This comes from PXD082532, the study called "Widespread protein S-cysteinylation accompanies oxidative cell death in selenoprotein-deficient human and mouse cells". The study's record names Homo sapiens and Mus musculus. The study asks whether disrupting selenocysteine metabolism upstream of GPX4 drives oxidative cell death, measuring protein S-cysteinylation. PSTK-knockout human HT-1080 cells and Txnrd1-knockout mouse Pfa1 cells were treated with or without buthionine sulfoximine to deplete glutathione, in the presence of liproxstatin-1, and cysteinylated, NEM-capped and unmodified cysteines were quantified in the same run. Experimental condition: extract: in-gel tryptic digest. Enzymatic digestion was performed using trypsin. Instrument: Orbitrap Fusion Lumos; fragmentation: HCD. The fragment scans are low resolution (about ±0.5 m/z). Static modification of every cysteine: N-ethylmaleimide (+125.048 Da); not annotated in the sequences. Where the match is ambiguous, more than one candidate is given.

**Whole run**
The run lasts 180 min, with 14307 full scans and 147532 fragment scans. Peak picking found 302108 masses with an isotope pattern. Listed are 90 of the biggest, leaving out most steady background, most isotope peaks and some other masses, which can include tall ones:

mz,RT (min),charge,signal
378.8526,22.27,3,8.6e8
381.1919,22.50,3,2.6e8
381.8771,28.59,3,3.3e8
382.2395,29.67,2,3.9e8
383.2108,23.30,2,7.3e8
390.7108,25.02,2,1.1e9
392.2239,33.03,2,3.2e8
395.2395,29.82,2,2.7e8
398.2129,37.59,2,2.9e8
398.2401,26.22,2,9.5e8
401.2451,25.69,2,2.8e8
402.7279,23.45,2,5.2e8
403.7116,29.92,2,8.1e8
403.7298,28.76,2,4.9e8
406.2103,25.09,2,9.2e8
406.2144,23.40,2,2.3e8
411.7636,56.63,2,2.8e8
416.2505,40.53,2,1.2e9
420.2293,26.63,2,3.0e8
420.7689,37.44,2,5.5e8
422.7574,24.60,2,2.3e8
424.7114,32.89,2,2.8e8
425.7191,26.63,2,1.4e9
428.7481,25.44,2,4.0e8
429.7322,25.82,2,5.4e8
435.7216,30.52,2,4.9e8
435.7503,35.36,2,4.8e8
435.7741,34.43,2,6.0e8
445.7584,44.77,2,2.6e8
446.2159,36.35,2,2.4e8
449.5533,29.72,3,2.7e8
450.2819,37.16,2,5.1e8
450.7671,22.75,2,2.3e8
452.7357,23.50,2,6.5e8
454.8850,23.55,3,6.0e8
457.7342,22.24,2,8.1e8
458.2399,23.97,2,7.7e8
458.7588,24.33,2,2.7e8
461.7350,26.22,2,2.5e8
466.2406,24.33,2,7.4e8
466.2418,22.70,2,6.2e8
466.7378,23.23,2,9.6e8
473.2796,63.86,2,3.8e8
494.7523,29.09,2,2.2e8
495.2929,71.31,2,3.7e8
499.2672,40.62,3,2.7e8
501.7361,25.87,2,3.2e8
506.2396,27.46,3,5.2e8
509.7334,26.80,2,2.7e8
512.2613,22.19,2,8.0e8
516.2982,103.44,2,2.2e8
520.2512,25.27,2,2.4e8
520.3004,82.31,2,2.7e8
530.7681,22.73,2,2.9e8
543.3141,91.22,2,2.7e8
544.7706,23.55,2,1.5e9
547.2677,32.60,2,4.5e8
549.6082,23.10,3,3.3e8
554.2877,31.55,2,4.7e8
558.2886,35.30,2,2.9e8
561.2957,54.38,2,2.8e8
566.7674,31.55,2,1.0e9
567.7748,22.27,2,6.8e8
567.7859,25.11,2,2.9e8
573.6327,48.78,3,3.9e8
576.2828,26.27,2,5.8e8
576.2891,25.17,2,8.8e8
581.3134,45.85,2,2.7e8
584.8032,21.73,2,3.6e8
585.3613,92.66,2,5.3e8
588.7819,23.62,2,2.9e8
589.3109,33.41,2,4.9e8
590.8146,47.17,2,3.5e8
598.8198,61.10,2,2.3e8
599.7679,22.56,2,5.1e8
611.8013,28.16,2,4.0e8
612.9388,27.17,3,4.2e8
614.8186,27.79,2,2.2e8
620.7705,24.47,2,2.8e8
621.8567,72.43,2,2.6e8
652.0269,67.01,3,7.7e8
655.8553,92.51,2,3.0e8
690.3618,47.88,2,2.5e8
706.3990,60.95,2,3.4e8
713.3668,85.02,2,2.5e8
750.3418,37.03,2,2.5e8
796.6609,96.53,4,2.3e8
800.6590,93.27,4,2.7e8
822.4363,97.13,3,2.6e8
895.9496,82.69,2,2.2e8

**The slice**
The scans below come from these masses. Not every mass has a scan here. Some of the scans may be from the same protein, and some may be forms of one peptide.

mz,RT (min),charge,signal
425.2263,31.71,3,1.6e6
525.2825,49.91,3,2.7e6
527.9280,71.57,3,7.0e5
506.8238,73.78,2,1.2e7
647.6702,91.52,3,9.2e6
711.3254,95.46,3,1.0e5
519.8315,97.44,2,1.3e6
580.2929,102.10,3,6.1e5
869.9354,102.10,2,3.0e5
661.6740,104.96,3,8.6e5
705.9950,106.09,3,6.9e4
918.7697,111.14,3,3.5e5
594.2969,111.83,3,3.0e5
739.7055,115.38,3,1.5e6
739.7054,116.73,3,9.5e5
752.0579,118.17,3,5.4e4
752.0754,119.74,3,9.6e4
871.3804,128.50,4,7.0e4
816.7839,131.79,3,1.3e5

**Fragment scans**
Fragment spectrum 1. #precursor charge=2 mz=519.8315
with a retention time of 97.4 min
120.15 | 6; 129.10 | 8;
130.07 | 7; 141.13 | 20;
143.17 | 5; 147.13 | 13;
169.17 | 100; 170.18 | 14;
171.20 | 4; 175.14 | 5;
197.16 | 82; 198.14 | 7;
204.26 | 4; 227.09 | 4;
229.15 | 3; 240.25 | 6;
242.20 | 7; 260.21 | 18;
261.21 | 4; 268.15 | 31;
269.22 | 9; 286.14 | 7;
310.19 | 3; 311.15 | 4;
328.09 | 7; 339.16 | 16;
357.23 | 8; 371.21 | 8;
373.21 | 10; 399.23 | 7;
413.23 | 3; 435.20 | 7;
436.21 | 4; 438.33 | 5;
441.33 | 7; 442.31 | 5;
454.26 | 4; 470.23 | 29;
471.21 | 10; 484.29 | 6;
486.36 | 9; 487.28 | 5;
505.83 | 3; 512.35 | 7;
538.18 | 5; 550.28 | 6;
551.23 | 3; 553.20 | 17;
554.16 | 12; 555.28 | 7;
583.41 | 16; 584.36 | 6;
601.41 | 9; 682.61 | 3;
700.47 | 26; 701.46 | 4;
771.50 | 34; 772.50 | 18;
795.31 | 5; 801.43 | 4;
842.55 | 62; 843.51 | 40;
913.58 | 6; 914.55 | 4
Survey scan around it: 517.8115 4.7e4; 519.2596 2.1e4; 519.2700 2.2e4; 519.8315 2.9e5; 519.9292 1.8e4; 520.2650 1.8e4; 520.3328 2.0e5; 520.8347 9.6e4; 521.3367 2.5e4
Ranking:
#1 [Delta:H(2)C(2)]-VAAAVDLIIK (85%)
Annotation: 169.17 is a(2), 197.16 is b(2), 842.55 is y(8), 843.51 is y(8) iso1, 771.50 is y(7), 268.15 is b(3), 700.47 is y(6), 260.21 is y(2), 772.50 is y(7) iso1, 553.20 is b(6), 583.41 is y(5)-H2O, 339.16 is b(4), 147.13 is y(1), 373.21 is y(3), 486.36 is y(4), 601.41 is y(5), 129.10 is y(1)-H2O, 242.20 is y(2)-H2O, 240.25 is a(3), 913.58 is y(9), 438.33 is b(5), 311.15 is a(4), 701.46 is y(6) iso1, 914.55 is y(9) iso1

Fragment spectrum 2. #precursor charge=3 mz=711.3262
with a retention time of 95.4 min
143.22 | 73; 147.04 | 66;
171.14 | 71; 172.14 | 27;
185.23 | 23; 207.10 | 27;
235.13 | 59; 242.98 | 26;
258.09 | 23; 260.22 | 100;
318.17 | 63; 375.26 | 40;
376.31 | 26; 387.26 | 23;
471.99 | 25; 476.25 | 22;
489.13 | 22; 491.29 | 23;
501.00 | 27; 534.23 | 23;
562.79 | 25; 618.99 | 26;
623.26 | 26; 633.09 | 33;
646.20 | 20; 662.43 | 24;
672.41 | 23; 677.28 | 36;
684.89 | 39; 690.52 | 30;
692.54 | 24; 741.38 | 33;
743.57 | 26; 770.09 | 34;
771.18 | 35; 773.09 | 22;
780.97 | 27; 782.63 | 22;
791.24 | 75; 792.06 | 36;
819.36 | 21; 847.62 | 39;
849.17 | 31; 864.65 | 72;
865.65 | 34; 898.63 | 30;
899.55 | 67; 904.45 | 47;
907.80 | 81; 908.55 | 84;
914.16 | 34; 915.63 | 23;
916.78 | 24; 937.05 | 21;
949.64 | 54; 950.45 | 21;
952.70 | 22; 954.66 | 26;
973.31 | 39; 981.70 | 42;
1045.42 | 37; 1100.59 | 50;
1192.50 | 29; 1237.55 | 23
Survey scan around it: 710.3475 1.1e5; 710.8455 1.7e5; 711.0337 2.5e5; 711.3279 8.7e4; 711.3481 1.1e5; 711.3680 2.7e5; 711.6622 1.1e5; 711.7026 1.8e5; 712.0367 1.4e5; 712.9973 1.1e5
Ranking:
#1 GLM[Oxidation]SFVEDHSNEFFTDLK (99%)
Annotation: 260.22 is y(2), 907.80 is y(15) 2+, 791.24 is y(13) 2+, 143.22 is a(2), 864.65 is y(14) 2+, 171.14 is b(2), 899.55 is y(7), 147.04 is y(1), 318.17 is b(3), 1100.59 is y(9), 981.70 is y(16) 2+, 375.26 is y(3), 677.28 is y(11) 2+, 741.38 is y(12) 2+, 623.26 is y(5) or a(6), 692.54 is y(17) 3+, 387.26 is b(4)-H2O, 534.23 is b(5)-H2O, 1237.55 is y(10), 476.25 is y(4), 937.05 is b(16) 2+

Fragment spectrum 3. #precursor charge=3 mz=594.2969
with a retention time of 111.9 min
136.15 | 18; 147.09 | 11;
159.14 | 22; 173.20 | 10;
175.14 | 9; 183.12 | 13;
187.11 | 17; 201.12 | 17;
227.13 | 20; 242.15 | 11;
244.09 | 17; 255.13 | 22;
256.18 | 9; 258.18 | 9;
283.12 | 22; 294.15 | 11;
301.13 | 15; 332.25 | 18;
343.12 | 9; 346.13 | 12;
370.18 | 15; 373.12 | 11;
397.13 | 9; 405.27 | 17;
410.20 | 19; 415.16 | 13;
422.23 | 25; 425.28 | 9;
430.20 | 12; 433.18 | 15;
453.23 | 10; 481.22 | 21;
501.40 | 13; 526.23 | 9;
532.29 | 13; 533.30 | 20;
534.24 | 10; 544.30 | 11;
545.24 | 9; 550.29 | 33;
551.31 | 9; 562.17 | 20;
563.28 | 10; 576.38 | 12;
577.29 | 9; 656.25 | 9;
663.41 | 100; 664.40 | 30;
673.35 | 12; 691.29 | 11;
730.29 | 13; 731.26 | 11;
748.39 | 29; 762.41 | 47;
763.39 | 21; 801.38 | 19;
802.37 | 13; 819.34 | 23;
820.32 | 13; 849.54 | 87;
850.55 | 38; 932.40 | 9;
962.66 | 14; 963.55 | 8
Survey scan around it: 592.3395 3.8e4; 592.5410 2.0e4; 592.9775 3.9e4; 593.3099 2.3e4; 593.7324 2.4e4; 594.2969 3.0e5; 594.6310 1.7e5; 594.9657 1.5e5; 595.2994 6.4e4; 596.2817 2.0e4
Ranking:
#1 [Acetyl]-EFNEEGALSVLQQFK (75%)
Annotation: 663.41 is y(5), 849.54 is y(7), 762.41 is y(6), 850.55 is y(7) iso1, 550.29 is y(4), 664.40 is y(5) iso1, 422.23 is y(3), 819.34 is b(7), 763.39 is y(6) iso1, 533.30 is y(4)-NH3, 562.17 is b(4), 410.20 is b(7) 2+, 405.27 is y(3)-NH3 or a(3), 433.18 is b(3), 301.13 is b(2)-H2O, 962.66 is y(8), 532.29 is y(4)-H2O, 415.16 is b(3)-H2O, 730.29 is b(6)-H2O, 501.40 is b(9)-H2O 2+, 820.32 is b(7) iso1, 691.29 is b(5), 294.15 is y(2), 147.09 is y(1), 425.28 is y(7) 2+, 932.40 is b(8), 551.31 is y(4) iso1, 963.55 is y(8) iso1

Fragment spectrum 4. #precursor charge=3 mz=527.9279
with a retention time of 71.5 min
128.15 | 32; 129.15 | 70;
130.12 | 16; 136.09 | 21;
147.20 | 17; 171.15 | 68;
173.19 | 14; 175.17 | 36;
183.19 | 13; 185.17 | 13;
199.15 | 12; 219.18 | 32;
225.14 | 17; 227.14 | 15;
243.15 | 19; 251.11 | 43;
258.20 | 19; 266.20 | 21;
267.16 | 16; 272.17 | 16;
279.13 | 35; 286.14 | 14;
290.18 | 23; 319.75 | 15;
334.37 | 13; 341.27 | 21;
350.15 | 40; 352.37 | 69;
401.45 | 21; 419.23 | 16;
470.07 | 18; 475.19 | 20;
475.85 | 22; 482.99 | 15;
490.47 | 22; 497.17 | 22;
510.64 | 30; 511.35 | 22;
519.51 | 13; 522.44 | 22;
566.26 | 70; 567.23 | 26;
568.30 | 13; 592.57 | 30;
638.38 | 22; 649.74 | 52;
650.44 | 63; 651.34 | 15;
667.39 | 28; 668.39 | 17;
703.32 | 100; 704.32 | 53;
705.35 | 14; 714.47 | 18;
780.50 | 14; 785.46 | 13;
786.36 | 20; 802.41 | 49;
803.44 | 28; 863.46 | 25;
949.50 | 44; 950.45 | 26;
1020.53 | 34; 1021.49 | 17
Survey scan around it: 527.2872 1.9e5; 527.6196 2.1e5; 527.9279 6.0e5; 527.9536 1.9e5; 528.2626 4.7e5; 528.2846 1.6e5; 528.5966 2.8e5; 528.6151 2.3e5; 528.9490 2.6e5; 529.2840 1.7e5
Ranking:
#1 [Acetyl]-LKDYAFVHFEDR (60%)
#2 LK[Acetyl]DYAFVHFEDR (30%)
Annotation, assuming the first: 703.32 is y(5), 566.26 is y(4), 352.37 is y(5) 2+, 649.74 is y(10) 2+, 802.41 is y(6), 949.50 is y(7), 175.17 is y(1), 1020.53 is y(8), 128.15 is a(1), 592.57 is y(9) 2+, 510.64 is y(8) 2+, 803.44 is y(6) iso1, 567.23 is y(4) iso1, 950.45 is y(7) iso1, 290.18 is y(2), 266.20 is b(2)-H2O, 136.09 is imm(Y), 475.19 is y(7) 2+, 1021.49 is y(8) iso1, 419.23 is y(3), 272.17 is y(2)-H2O, 780.50 is b(6)

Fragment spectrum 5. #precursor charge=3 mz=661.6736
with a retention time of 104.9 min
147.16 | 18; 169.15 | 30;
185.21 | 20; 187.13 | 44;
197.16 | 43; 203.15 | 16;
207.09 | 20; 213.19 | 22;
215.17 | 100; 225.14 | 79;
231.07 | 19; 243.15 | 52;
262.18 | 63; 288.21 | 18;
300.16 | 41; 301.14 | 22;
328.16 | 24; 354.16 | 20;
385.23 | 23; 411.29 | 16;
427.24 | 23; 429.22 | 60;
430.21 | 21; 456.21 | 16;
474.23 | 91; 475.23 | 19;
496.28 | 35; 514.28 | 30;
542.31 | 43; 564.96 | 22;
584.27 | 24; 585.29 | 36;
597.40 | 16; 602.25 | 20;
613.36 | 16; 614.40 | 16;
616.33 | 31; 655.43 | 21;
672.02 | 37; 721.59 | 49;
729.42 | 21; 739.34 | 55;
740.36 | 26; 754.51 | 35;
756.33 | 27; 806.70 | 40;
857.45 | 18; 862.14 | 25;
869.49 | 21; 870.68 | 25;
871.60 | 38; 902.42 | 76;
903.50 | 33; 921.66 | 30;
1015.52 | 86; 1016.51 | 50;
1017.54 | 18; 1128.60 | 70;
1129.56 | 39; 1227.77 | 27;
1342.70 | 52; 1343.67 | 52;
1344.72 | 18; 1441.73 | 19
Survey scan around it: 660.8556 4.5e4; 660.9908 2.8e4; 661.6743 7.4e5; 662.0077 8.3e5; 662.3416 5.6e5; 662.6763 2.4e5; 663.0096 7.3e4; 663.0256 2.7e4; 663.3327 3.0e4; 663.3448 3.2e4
Ranking:
#1 [Acetyl]-VTEGLVDVILYHQPDDK (90%)
Annotation: 215.17 is a(2), 474.23 is y(4), 1015.52 is y(8), 225.14 is b(2)-H2O, 902.42 is y(7), 1128.60 is y(9), 262.18 is y(2), 429.22 is b(4), 739.34 is y(6), 1342.70 is y(11), 243.15 is b(2), 1343.67 is y(11) iso1, 1016.51 is y(8) iso1, 721.59 is y(12) 2+, 542.31 is b(5), 806.70 is y(14) 2+, 1129.56 is y(9) iso1, 672.02 is y(11) 2+, 585.29 is y(5)-NH3, 903.50 is y(7) iso1, 514.28 is a(5), 921.66 is y(16) 2+, 1227.77 is y(10), 756.33 is b(7), 740.36 is y(6) iso1, 584.27 is y(5)-H2O, 564.96 is y(9) 2+, 430.21 is b(4) iso1, 602.25 is y(5), 354.16 is b(3)-H2O, 475.23 is y(4) iso1, 1441.73 is y(12), 147.16 is y(1), 613.36 is a(6), 456.21 is y(4)-H2O, 411.29 is b(4)-H2O

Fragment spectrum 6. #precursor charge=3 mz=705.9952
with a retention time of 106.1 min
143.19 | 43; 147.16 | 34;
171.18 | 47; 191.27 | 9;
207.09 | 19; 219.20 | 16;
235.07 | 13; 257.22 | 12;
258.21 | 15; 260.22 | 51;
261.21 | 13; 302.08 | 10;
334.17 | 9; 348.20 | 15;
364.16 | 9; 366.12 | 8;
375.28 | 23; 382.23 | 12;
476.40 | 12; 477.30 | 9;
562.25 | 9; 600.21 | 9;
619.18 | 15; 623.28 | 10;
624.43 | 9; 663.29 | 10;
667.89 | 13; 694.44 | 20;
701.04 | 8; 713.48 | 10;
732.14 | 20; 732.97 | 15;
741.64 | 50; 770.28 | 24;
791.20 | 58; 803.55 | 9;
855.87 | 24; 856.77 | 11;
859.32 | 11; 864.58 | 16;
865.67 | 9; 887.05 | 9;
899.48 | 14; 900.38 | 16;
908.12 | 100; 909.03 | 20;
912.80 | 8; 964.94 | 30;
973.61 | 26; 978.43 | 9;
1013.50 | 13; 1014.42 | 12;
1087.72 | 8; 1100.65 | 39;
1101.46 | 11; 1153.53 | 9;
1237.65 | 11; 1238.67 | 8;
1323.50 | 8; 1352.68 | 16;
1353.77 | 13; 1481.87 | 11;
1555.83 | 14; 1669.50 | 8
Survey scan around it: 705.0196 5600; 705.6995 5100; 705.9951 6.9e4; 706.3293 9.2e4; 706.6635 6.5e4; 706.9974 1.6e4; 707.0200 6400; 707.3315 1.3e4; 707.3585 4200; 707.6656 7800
Relative to scan 2, the neutral mass is about 15.99 Da lighter. The peaks in common include that scan's y(4), y(7), y(9), y(10), y(12) 2+, y(13) 2+, y(14) 2+ and y(15) 2+. Moved by the same mass, divided by the ion's charge: scan 2's b(3) to 302.08, y(16) 2+ to 973.61.
Ranking:
#1 GLMSFVEDHSNEFFTDLK (99%)
Annotation: 908.12 is y(15) 2+, 791.20 is y(13) 2+, 260.22 is y(2), 741.64 is y(12) 2+, 171.18 is b(2), 143.19 is a(2), 1100.65 is y(9), 147.16 is y(1), 973.61 is y(16) 2+, 375.28 is y(3), 864.58 is y(14) 2+, 1352.68 is y(11), 899.48 is y(7), 667.89 is y(11)-H2O 2+, 1353.77 is y(11) iso1, 1013.50 is y(8), 476.40 is y(4), 1237.65 is y(10), 1101.46 is y(9) iso1, 302.08 is b(3), 623.28 is y(5), 1238.67 is y(10) iso1

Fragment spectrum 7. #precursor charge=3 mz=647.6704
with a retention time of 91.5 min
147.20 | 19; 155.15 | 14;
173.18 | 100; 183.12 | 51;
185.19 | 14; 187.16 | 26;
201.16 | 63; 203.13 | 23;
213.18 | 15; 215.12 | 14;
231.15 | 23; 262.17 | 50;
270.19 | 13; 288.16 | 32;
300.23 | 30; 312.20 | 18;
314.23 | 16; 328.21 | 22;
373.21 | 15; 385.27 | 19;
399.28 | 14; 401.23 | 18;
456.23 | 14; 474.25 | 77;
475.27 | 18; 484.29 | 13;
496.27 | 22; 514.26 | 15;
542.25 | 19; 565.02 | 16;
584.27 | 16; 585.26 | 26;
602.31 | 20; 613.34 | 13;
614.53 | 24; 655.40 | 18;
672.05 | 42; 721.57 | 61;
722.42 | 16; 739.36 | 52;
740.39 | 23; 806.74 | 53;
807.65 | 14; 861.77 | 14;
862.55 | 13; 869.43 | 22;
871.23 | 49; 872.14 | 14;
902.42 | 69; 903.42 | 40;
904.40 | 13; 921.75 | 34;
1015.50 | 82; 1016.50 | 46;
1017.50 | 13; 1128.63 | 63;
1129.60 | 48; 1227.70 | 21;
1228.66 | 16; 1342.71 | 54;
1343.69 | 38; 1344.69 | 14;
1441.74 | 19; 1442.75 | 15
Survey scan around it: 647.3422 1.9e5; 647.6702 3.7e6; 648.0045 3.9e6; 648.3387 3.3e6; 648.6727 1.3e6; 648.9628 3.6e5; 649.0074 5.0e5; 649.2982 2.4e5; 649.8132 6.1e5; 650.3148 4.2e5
Against scan 5, this peptide measures about 42.01 Da lighter. The peaks in common include that scan's y(9) 2+, y(10), y(11), y(11) 2+, y(12), y(12) 2+, y(14) 2+ and y(16) 2+. Shifted by that mass: scan 5's b(2) to 201.16.
Ranking:
#1 VTEGLVDVILYHQPDDK (99%)
Annotation: 173.18 is a(2), 1015.50 is y(8), 474.25 is y(4), 902.42 is y(7), 201.16 is b(2), 1128.63 is y(9), 721.57 is y(12) 2+, 1342.71 is y(11), 806.74 is y(14) 2+, 739.36 is y(6), 183.12 is b(2)-H2O, 262.17 is y(2), 871.23 is y(15) 2+, 1129.60 is y(9) iso1, 1016.50 is y(8) iso1, 672.05 is y(11) 2+, 903.42 is y(7) iso1, 1343.69 is y(11) iso1, 921.75 is y(16) 2+, 300.23 is b(6) 2+, 585.26 is y(5)-NH3, 614.53 is y(10) 2+, 740.39 is y(6) iso1, 1227.70 is y(10), 602.31 is y(5), 147.20 is y(1), 1441.74 is y(12), 312.20 is b(3)-H2O, 475.27 is y(4) iso1, 565.02 is y(9) 2+, 1228.66 is y(10) iso1, 584.27 is y(5)-H2O, 1442.75 is y(12) iso1, 456.23 is y(4)-H2O

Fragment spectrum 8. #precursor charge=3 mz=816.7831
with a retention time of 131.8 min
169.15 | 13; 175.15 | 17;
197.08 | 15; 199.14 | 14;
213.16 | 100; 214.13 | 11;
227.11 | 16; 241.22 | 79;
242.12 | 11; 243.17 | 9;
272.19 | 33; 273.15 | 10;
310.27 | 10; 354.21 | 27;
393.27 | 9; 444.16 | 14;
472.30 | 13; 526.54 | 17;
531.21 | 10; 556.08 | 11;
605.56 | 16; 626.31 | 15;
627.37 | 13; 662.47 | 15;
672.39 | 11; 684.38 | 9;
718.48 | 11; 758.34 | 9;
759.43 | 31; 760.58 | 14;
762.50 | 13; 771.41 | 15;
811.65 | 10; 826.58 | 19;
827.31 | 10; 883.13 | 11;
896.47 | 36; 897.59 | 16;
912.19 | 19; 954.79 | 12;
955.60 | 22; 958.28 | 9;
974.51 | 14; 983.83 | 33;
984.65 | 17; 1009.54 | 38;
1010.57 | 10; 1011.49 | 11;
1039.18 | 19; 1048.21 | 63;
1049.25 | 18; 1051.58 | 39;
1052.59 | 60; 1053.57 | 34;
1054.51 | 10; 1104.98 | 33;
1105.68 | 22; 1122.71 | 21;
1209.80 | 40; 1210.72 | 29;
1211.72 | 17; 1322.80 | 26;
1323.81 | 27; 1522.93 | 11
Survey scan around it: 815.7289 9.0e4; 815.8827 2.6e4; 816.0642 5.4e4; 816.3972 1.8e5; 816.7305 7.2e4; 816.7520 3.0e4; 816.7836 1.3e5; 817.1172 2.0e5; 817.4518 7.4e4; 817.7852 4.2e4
Ranking:
#1 [Delta:H(2)C(2)]-TLLEGSGLESIISIIHSSLAEPR (80%)
Annotation: 213.16 is a(2), 241.22 is b(2), 1048.21 is y(20) 2+, 1209.80 is y(11), 1009.54 is y(9), 896.47 is y(8), 983.83 is y(19) 2+, 1104.98 is y(21) 2+, 272.19 is y(2), 759.43 is y(7), 1210.72 is y(11) iso1, 354.21 is b(3), 1323.81 is y(12) iso1, 1322.80 is y(12), 1105.68 is y(10)-NH3, 1122.71 is y(10), 826.58 is y(15) 2+, 1039.18 is y(20)-H2O 2+, 175.15 is y(1), 605.56 is y(11) 2+, 897.59 is y(8) iso1, 974.51 is y(19)-H2O 2+, 760.58 is y(7) iso1, 472.30 is y(4), 718.48 is y(13) 2+, 672.39 is y(6), 883.13 is y(16) 2+, 1522.93 is y(14), 1010.57 is y(9) iso1, 684.38 is b(7)

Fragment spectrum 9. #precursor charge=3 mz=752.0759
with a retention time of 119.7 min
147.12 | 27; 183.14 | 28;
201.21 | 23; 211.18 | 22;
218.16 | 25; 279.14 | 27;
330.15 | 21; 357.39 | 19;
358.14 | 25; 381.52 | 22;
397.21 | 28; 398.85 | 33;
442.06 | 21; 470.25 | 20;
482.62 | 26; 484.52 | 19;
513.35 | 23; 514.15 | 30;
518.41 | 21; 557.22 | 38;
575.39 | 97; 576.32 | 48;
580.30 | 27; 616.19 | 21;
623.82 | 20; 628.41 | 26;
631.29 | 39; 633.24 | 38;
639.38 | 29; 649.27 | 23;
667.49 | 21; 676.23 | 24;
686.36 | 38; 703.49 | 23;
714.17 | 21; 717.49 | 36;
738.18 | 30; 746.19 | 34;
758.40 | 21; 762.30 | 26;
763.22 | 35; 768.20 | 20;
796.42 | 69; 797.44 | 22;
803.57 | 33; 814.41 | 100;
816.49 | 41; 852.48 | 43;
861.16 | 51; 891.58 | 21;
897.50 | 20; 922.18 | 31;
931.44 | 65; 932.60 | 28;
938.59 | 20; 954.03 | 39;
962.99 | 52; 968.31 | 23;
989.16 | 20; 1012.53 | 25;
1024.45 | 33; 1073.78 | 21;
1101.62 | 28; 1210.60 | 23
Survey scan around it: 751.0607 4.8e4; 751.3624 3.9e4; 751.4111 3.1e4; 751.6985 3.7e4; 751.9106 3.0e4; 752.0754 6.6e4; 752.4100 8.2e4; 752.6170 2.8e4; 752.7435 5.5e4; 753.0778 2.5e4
Ranking:
#1 [Acetyl]-ISTHVSFPLEGLDLQPFLAK (25%)
Annotation: 814.41 is b(7), 575.39 is y(5), 796.42 is b(7)-H2O, 931.44 is y(8), 962.99 is b(17) 2+, 576.32 is y(5) iso1, 816.49 is y(7), 686.36 is y(6)-NH3, 746.19 is parent-H2O 3+, 1024.45 is b(9), 639.38 is a(6), 932.60 is y(8) iso1, 1101.62 is y(10), 580.30 is b(5), 147.12 is y(1), 218.16 is y(2), 1210.60 is b(11), 703.49 is y(6), 649.27 is b(6)-H2O, 797.44 is b(7)-H2O iso1, 616.19 is y(11) 2+

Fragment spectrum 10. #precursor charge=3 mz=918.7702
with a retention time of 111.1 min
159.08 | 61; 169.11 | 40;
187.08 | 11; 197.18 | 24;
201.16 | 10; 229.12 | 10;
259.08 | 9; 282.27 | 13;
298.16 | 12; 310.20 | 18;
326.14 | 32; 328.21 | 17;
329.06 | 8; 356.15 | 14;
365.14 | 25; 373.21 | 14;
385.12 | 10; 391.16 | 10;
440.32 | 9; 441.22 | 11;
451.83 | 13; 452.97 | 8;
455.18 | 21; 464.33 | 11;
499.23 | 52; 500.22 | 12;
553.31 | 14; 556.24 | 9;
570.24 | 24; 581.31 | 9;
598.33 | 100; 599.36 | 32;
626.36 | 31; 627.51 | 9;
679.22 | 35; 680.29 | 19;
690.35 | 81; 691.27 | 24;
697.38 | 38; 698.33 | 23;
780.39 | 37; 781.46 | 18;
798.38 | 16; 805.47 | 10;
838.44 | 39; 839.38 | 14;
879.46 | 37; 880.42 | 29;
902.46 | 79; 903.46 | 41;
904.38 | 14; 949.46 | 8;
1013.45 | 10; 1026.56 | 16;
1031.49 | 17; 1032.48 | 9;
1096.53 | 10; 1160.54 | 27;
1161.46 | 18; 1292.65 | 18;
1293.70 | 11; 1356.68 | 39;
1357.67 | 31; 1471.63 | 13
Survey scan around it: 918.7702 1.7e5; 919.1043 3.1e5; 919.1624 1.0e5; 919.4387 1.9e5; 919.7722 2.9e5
Ranking:
#1 [Acetyl]-VWGNVVTVEWADPVEEPDPEVM[Oxidation]AK (85%)
Annotation: 598.33 is b(5), 690.35 is y(6), 902.46 is y(8), 159.08 is imm(W), 499.23 is b(4), 903.46 is y(8) iso1, 1356.68 is y(12), 697.38 is b(6), 780.39 is b(7)-H2O, 879.46 is b(8)-H2O, 679.22 is y(12) 2+, 599.36 is b(5) iso1, 1357.67 is y(12) iso1, 1160.54 is y(10), 365.14 is y(3), 691.27 is y(6) iso1, 698.33 is b(6) iso1, 781.46 is b(7)-H2O iso1, 1161.46 is y(10) iso1, 310.20 is b(2)-H2O, 328.21 is b(2), 1031.49 is y(9), 798.38 is b(7) or b(14) 2+, 1026.56 is b(9), 451.83 is y(8) 2+, 1471.63 is y(13), 500.22 is b(4) iso1, 464.33 is y(4), 1013.45 is y(9)-H2O, 385.12 is b(3), 201.16 is y(2)-NH3, 805.47 is y(7), 581.31 is b(5)-NH3, 1032.48 is y(9) iso1

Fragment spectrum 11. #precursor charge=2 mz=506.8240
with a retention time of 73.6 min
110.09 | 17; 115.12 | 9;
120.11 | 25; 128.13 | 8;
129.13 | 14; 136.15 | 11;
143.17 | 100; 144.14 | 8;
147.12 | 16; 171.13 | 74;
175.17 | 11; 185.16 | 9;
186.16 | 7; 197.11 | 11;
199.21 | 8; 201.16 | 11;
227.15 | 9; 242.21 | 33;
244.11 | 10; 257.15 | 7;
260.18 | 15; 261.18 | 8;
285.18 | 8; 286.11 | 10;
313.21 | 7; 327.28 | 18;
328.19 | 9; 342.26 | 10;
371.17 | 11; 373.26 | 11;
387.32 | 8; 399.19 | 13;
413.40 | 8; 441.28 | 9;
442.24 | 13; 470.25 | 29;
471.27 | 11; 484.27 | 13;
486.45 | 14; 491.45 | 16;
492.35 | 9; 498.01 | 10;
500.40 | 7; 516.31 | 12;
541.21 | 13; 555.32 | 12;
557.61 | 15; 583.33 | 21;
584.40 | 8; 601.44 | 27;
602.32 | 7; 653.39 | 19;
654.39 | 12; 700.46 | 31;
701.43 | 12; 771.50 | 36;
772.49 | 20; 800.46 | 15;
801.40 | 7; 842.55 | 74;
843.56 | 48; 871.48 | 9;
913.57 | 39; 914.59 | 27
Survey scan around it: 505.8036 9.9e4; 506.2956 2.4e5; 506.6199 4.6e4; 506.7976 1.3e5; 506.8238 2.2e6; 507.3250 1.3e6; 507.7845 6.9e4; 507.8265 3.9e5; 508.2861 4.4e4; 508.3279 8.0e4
Against scan 1, this peptide measures about 26.01 Da lighter. The peaks in common include that scan's y(2), y(3), y(4), y(5), y(6), y(7), y(8) and y(9). Shifted by that mass: scan 1's b(2) to 171.13, b(4) to 313.21.
Ranking:
#1 VAAAVDLIIK (99%)
Annotation: 143.17 is a(2), 171.13 is b(2), 842.55 is y(8), 843.56 is y(8) iso1, 913.57 is y(9), 771.50 is y(7), 242.21 is b(3) or y(2)-H2O, 700.46 is y(6), 914.59 is y(9) iso1, 601.44 is y(5), 772.49 is y(7) iso1, 147.12 is y(1), 260.18 is y(2), 486.45 is y(4), 129.13 is y(1)-H2O, 701.43 is y(6) iso1, 373.26 is y(3), 498.01 is parent-H2O 2+, 285.18 is a(4), 313.21 is b(4), 602.32 is y(5) iso1

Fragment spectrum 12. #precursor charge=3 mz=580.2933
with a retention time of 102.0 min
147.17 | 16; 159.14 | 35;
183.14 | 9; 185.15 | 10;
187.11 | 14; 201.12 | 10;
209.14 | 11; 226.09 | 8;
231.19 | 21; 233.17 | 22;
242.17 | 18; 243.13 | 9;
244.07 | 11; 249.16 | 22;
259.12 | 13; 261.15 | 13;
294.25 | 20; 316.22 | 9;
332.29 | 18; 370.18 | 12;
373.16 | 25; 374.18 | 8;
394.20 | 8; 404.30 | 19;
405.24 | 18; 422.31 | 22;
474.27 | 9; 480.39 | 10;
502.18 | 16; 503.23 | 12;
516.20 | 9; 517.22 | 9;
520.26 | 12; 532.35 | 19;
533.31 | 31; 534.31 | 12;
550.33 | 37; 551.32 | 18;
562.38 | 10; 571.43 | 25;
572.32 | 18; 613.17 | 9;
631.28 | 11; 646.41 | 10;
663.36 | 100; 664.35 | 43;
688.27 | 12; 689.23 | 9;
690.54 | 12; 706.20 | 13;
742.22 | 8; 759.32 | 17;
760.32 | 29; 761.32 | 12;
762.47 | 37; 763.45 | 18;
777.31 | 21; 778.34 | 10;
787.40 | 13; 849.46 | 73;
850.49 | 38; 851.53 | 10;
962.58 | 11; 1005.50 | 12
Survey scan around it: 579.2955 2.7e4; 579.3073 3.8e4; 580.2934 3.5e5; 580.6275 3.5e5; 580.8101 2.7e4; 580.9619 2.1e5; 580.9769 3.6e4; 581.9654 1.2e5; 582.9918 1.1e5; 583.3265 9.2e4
Ranking:
#1 EFNEEGALSVLQQFK (99%)
Annotation: 663.36 is y(5), 849.46 is y(7), 664.35 is y(5) iso1, 850.49 is y(7) iso1, 550.33 is y(4), 762.47 is y(6), 533.31 is y(4)-NH3, 373.16 is b(3)-H2O, 422.31 is y(3), 249.16 is a(2), 777.31 is b(7), 294.25 is y(2), 532.35 is y(4)-H2O, 332.29 is y(5) 2+, 551.32 is y(4) iso1, 763.45 is y(6) iso1, 759.32 is b(7)-H2O, 147.17 is y(1), 502.18 is b(4)-H2O, 259.12 is b(2)-H2O, 706.20 is b(6), 520.26 is b(4), 688.27 is b(6)-H2O, 534.31 is y(4)-NH3 iso1, 962.58 is y(8), 631.28 is b(5)-H2O, 778.34 is b(7) iso1, 480.39 is b(9)-H2O 2+, 646.41 is y(5)-NH3, 517.22 is y(9) 2+

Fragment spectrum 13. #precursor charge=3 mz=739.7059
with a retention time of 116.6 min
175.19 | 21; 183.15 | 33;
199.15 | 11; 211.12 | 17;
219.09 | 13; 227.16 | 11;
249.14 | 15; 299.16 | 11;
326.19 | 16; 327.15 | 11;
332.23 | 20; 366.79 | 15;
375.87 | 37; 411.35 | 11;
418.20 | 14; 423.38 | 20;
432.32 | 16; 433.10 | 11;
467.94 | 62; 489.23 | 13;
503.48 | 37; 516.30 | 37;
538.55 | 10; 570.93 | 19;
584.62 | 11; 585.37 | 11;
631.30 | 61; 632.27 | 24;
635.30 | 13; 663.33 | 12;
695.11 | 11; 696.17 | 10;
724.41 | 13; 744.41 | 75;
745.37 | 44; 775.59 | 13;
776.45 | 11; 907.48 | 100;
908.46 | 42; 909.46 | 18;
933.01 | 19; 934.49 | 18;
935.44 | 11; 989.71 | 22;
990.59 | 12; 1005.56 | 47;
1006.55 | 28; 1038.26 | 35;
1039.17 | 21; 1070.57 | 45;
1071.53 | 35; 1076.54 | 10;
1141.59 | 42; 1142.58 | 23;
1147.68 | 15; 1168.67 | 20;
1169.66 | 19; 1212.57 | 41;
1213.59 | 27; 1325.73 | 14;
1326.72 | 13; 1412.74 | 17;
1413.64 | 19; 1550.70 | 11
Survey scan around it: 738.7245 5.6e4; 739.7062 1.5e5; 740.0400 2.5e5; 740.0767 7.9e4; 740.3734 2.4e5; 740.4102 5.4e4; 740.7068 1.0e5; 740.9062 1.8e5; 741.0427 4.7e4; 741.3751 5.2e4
Ranking:
#1 AAPLDSIHSLAAYYIDCIR (99%)
Annotation: 907.48 is y(6), 744.41 is y(5), 631.30 is y(4), 1005.56 is b(10), 1070.57 is y(7), 745.37 is y(5) iso1, 908.46 is y(6) iso1, 1141.59 is y(8), 1212.57 is y(9), 503.48 is b(10) 2+, 516.30 is y(3), 1038.26 is y(17) 2+, 1071.53 is y(7) iso1, 1006.55 is b(10) iso1, 1213.59 is y(9) iso1, 632.27 is y(4) iso1, 1142.58 is y(8) iso1, 989.71 is y(16) 2+, 175.19 is y(1), 933.01 is y(15) 2+, 1412.74 is y(11), 1147.68 is b(12), 1325.73 is y(10), 1326.72 is y(10) iso1, 775.59 is y(12) 2+, 663.33 is y(10) 2+, 1076.54 is b(11)

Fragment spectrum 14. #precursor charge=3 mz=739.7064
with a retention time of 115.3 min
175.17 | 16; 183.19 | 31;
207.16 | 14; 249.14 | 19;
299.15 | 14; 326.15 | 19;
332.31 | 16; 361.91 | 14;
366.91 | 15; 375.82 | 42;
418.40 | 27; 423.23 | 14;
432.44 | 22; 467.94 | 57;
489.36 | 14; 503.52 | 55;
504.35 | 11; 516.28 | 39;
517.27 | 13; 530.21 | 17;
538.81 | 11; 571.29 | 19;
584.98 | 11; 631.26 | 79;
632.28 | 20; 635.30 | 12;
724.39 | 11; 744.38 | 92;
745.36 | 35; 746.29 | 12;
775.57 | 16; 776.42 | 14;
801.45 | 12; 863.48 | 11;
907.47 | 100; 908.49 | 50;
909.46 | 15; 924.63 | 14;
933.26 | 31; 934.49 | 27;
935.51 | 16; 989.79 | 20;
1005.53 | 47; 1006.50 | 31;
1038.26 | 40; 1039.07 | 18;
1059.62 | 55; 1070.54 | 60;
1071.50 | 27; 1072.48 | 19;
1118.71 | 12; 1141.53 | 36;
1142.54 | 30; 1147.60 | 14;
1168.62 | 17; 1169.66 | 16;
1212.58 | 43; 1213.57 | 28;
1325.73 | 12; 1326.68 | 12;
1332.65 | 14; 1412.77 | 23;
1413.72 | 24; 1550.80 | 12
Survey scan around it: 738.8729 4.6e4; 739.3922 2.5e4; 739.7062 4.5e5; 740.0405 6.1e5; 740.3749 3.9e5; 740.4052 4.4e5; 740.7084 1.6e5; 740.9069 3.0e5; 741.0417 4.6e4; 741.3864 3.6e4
The same precursor as scan 13. The peaks in common include scan 13's y(8), y(9), y(10), y(11), y(12) 2+, y(15) 2+, y(16) 2+ and y(17) 2+.
Ranking:
#1 AAPLDSIHSLAAYYIDCIR (99%)
Annotation: 907.47 is y(6), 744.38 is y(5), 631.26 is y(4), 1070.54 is y(7), 503.52 is b(10) 2+, 908.49 is y(6) iso1, 1005.53 is b(10), 1212.58 is y(9), 1038.26 is y(17) 2+, 516.28 is y(3), 1141.53 is y(8), 745.36 is y(5) iso1, 933.26 is y(15) 2+, 1006.50 is b(10) iso1, 1142.54 is y(8) iso1, 1213.57 is y(9) iso1, 1071.50 is y(7) iso1, 1413.72 is y(11) iso1, 1412.77 is y(11), 989.79 is y(16) 2+, 632.28 is y(4) iso1, 571.29 is y(8) 2+, 775.57 is y(12) 2+, 175.17 is y(1), 1147.60 is b(12), 517.27 is y(3) iso1, 1325.73 is y(10), 1326.68 is y(10) iso1, 538.81 is b(11) 2+

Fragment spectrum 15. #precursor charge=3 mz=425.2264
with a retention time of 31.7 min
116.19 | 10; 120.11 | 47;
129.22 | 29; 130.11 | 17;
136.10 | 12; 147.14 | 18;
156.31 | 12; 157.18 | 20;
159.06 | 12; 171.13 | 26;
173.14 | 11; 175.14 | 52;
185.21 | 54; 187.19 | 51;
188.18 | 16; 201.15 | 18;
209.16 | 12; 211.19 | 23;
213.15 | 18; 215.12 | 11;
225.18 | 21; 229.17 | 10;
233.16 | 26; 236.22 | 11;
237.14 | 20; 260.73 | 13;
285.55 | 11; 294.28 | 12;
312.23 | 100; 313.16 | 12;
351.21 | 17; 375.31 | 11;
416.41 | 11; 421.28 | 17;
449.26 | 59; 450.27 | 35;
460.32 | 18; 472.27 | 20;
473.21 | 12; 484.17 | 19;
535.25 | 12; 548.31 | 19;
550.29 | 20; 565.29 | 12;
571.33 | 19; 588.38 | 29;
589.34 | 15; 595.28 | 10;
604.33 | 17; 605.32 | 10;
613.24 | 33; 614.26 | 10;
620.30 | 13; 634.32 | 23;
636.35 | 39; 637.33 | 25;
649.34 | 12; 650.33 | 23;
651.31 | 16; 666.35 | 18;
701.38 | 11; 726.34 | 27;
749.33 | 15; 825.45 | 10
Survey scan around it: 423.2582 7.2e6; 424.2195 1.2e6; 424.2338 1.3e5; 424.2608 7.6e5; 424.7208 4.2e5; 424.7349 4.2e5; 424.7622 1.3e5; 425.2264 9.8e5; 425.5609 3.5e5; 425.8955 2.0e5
Ranking:
#1 [Delta:H(2)C(2)]-VSVHVIEGDHR (90%)
Annotation: 312.23 is y(2) or b(3), 449.26 is b(4), 185.21 is a(2), 175.14 is y(1), 613.24 is y(5), 726.34 is y(6), 225.18 is b(4) 2+, 550.29 is b(10) 2+, 484.17 is y(4), 548.31 is b(5), 213.15 is b(2), 421.28 is a(4), 825.45 is y(7), 614.26 is y(5) iso1

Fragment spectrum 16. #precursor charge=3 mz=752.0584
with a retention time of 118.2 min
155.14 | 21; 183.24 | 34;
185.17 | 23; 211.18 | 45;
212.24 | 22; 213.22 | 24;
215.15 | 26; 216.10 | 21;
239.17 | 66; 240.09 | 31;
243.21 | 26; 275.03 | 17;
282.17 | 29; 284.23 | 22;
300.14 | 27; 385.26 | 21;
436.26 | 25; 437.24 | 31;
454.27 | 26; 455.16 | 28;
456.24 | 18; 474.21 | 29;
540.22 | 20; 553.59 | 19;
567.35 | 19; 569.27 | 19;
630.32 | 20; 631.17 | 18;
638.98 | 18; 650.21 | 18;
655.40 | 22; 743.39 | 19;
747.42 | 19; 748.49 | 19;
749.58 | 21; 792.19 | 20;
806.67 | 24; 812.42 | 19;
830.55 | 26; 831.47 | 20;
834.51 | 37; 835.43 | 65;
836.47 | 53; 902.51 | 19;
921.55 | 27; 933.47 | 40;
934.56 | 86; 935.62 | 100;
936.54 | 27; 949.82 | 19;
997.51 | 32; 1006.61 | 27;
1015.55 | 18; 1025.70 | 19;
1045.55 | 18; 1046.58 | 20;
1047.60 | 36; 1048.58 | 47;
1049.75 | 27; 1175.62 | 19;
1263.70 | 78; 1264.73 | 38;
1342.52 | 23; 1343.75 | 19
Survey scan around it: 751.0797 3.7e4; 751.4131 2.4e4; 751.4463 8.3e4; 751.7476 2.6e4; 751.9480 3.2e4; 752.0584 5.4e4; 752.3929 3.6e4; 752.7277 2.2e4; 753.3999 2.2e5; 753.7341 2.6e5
Ranking:
#1 [Acetyl]-VTGLTEGLVDVILYHQPDDK (35%)
Annotation: 282.17 is b(3)-H2O, 474.21 is y(4), 921.55 is y(16) 2+, 300.14 is b(3), 1006.61 is y(18) 2+, 215.15 is a(2), 243.21 is b(2), 806.67 is y(14) 2+, 1342.52 is y(11), 385.26 is a(4), 749.58 is b(14)-H2O 2+, 902.51 is y(7), 1015.55 is y(8), 1045.55 is b(19)-H2O 2+

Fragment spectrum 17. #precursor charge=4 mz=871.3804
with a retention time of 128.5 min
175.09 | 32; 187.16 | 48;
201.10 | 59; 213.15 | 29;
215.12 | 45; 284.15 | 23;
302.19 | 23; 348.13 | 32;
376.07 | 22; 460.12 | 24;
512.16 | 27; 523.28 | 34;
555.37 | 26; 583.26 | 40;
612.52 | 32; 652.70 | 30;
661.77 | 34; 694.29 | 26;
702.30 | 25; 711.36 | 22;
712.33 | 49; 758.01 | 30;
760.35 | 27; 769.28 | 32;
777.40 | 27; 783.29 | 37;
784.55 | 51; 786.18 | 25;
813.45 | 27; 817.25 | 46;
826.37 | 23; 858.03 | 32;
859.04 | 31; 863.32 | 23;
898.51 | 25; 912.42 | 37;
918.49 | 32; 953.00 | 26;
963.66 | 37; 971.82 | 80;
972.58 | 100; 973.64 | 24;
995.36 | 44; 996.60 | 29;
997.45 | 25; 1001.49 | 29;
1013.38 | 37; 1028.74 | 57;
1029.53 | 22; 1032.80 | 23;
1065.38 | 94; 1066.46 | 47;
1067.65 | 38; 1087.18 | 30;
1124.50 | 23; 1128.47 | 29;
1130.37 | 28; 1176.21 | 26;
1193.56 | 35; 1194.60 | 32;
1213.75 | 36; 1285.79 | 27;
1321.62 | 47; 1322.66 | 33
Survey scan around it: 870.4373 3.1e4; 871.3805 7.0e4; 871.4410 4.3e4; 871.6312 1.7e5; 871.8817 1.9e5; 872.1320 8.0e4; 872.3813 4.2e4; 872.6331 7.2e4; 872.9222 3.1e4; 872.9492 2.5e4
Ranking:
#1 LTPGCEAEAETEAICFFVQQFTDM[Oxidation]EHNR (99%)
Annotation: 1065.38 is y(8), 971.82 is y(14) 2+, 1028.74 is y(15) 2+, 784.55 is y(12) 2+, 187.16 is a(2), 1066.46 is y(8) iso1, 1321.62 is y(10), 817.25 is y(6), 215.12 is b(2), 1193.56 is y(9), 1322.66 is y(10) iso1, 1194.60 is y(9) iso1, 175.09 is y(1), 918.49 is y(7), 858.03 is y(13) 2+, 1128.47 is y(17) 2+, 555.37 is y(4), 702.30 is y(5), 284.15 is a(3)

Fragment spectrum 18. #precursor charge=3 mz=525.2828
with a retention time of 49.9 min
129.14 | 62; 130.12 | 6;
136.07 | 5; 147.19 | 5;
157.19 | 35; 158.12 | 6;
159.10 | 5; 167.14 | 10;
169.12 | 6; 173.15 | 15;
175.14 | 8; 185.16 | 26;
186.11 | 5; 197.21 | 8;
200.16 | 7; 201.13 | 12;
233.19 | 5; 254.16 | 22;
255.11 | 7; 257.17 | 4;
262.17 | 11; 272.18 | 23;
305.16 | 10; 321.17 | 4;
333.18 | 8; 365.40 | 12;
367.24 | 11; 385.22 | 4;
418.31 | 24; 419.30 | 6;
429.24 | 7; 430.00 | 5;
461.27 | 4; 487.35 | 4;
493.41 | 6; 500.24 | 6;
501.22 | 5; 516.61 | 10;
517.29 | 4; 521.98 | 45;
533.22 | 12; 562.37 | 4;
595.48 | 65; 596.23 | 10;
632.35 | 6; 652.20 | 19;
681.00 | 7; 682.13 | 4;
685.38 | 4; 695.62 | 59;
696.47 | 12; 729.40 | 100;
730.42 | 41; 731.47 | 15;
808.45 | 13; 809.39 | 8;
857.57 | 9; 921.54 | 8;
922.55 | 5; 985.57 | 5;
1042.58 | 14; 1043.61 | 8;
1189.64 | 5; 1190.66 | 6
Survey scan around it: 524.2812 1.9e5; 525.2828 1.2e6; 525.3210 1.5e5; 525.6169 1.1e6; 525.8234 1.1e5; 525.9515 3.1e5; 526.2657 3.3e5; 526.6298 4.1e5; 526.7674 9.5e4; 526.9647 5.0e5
Ranking: unassigned

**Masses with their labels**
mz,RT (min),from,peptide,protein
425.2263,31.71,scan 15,[Delta:H(2)C(2)]-VSVHVIEGDHR,FASN
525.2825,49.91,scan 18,unlabelled,-
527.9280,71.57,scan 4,[Acetyl]-LKDYAFVHFEDR (site uncertain),HNRNPR
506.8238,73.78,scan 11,VAAAVDLIIK,FASN
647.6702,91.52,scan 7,VTEGLVDVILYHQPDDK,HNRNPR
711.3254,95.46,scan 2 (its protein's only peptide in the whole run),GLM[Oxidation]SFVEDHSNEFFTDLK,ASTE1 (rests on one peptide)
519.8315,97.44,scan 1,[Delta:H(2)C(2)]-VAAAVDLIIK,FASN
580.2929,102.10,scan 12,EFNEEGALSVLQQFK,HNRNPR
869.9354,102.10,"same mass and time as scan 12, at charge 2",EFNEEGALSVLQQFK,HNRNPR
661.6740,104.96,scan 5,[Acetyl]-VTEGLVDVILYHQPDDK,HNRNPR
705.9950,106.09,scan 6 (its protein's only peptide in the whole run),GLMSFVEDHSNEFFTDLK,ASTE1 (rests on one peptide)
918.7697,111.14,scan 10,[Acetyl]-VWGNVVTVEWADPVEEPDPEVM[Oxidation]AK,HNRNPR
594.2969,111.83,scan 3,[Acetyl]-EFNEEGALSVLQQFK (uncertain),"HNRNPR, if the peptide is right"
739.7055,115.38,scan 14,AAPLDSIHSLAAYYIDCIR,FASN
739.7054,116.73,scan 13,AAPLDSIHSLAAYYIDCIR,FASN
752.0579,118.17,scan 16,[Acetyl]-VTGLTEGLVDVILYHQPDDK (only a guess),"a variant or close relative of HNRNPR, if the peptide is right"
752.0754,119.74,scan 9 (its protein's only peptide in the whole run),[Acetyl]-ISTHVSFPLEGLDLQPFLAK (only a guess),"USP33, if the peptide is right (rests on one peptide)"
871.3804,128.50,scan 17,LTPGCEAEAETEAICFFVQQFTDM[Oxidation]EHNR,FASN
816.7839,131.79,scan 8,[Delta:H(2)C(2)]-TLLEGSGLESIISIIHSSLAEPR (uncertain),"FASN, if the peptide is right"

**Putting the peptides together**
- Scans 1, 11, 13, 14, 15 and 17: 4 peptides of Fatty acid synthase (FASN, P49327, Homo sapiens). These scans cover residues 2276-2294, 2355-2382, 2397-2406 and 2472-2482 of its 2511 residues. Scan 8 may belong here too.
- Scans 4, 5, 7, 10 and 12: 4 peptides of Heterogeneous nuclear ribonucleoprotein R (HNRNPR, O43390, Homo sapiens). These scans cover residues 70-84, 269-285, 316-339 and 373-384 of its 633 residues. Scans 3 and 16 may belong here too.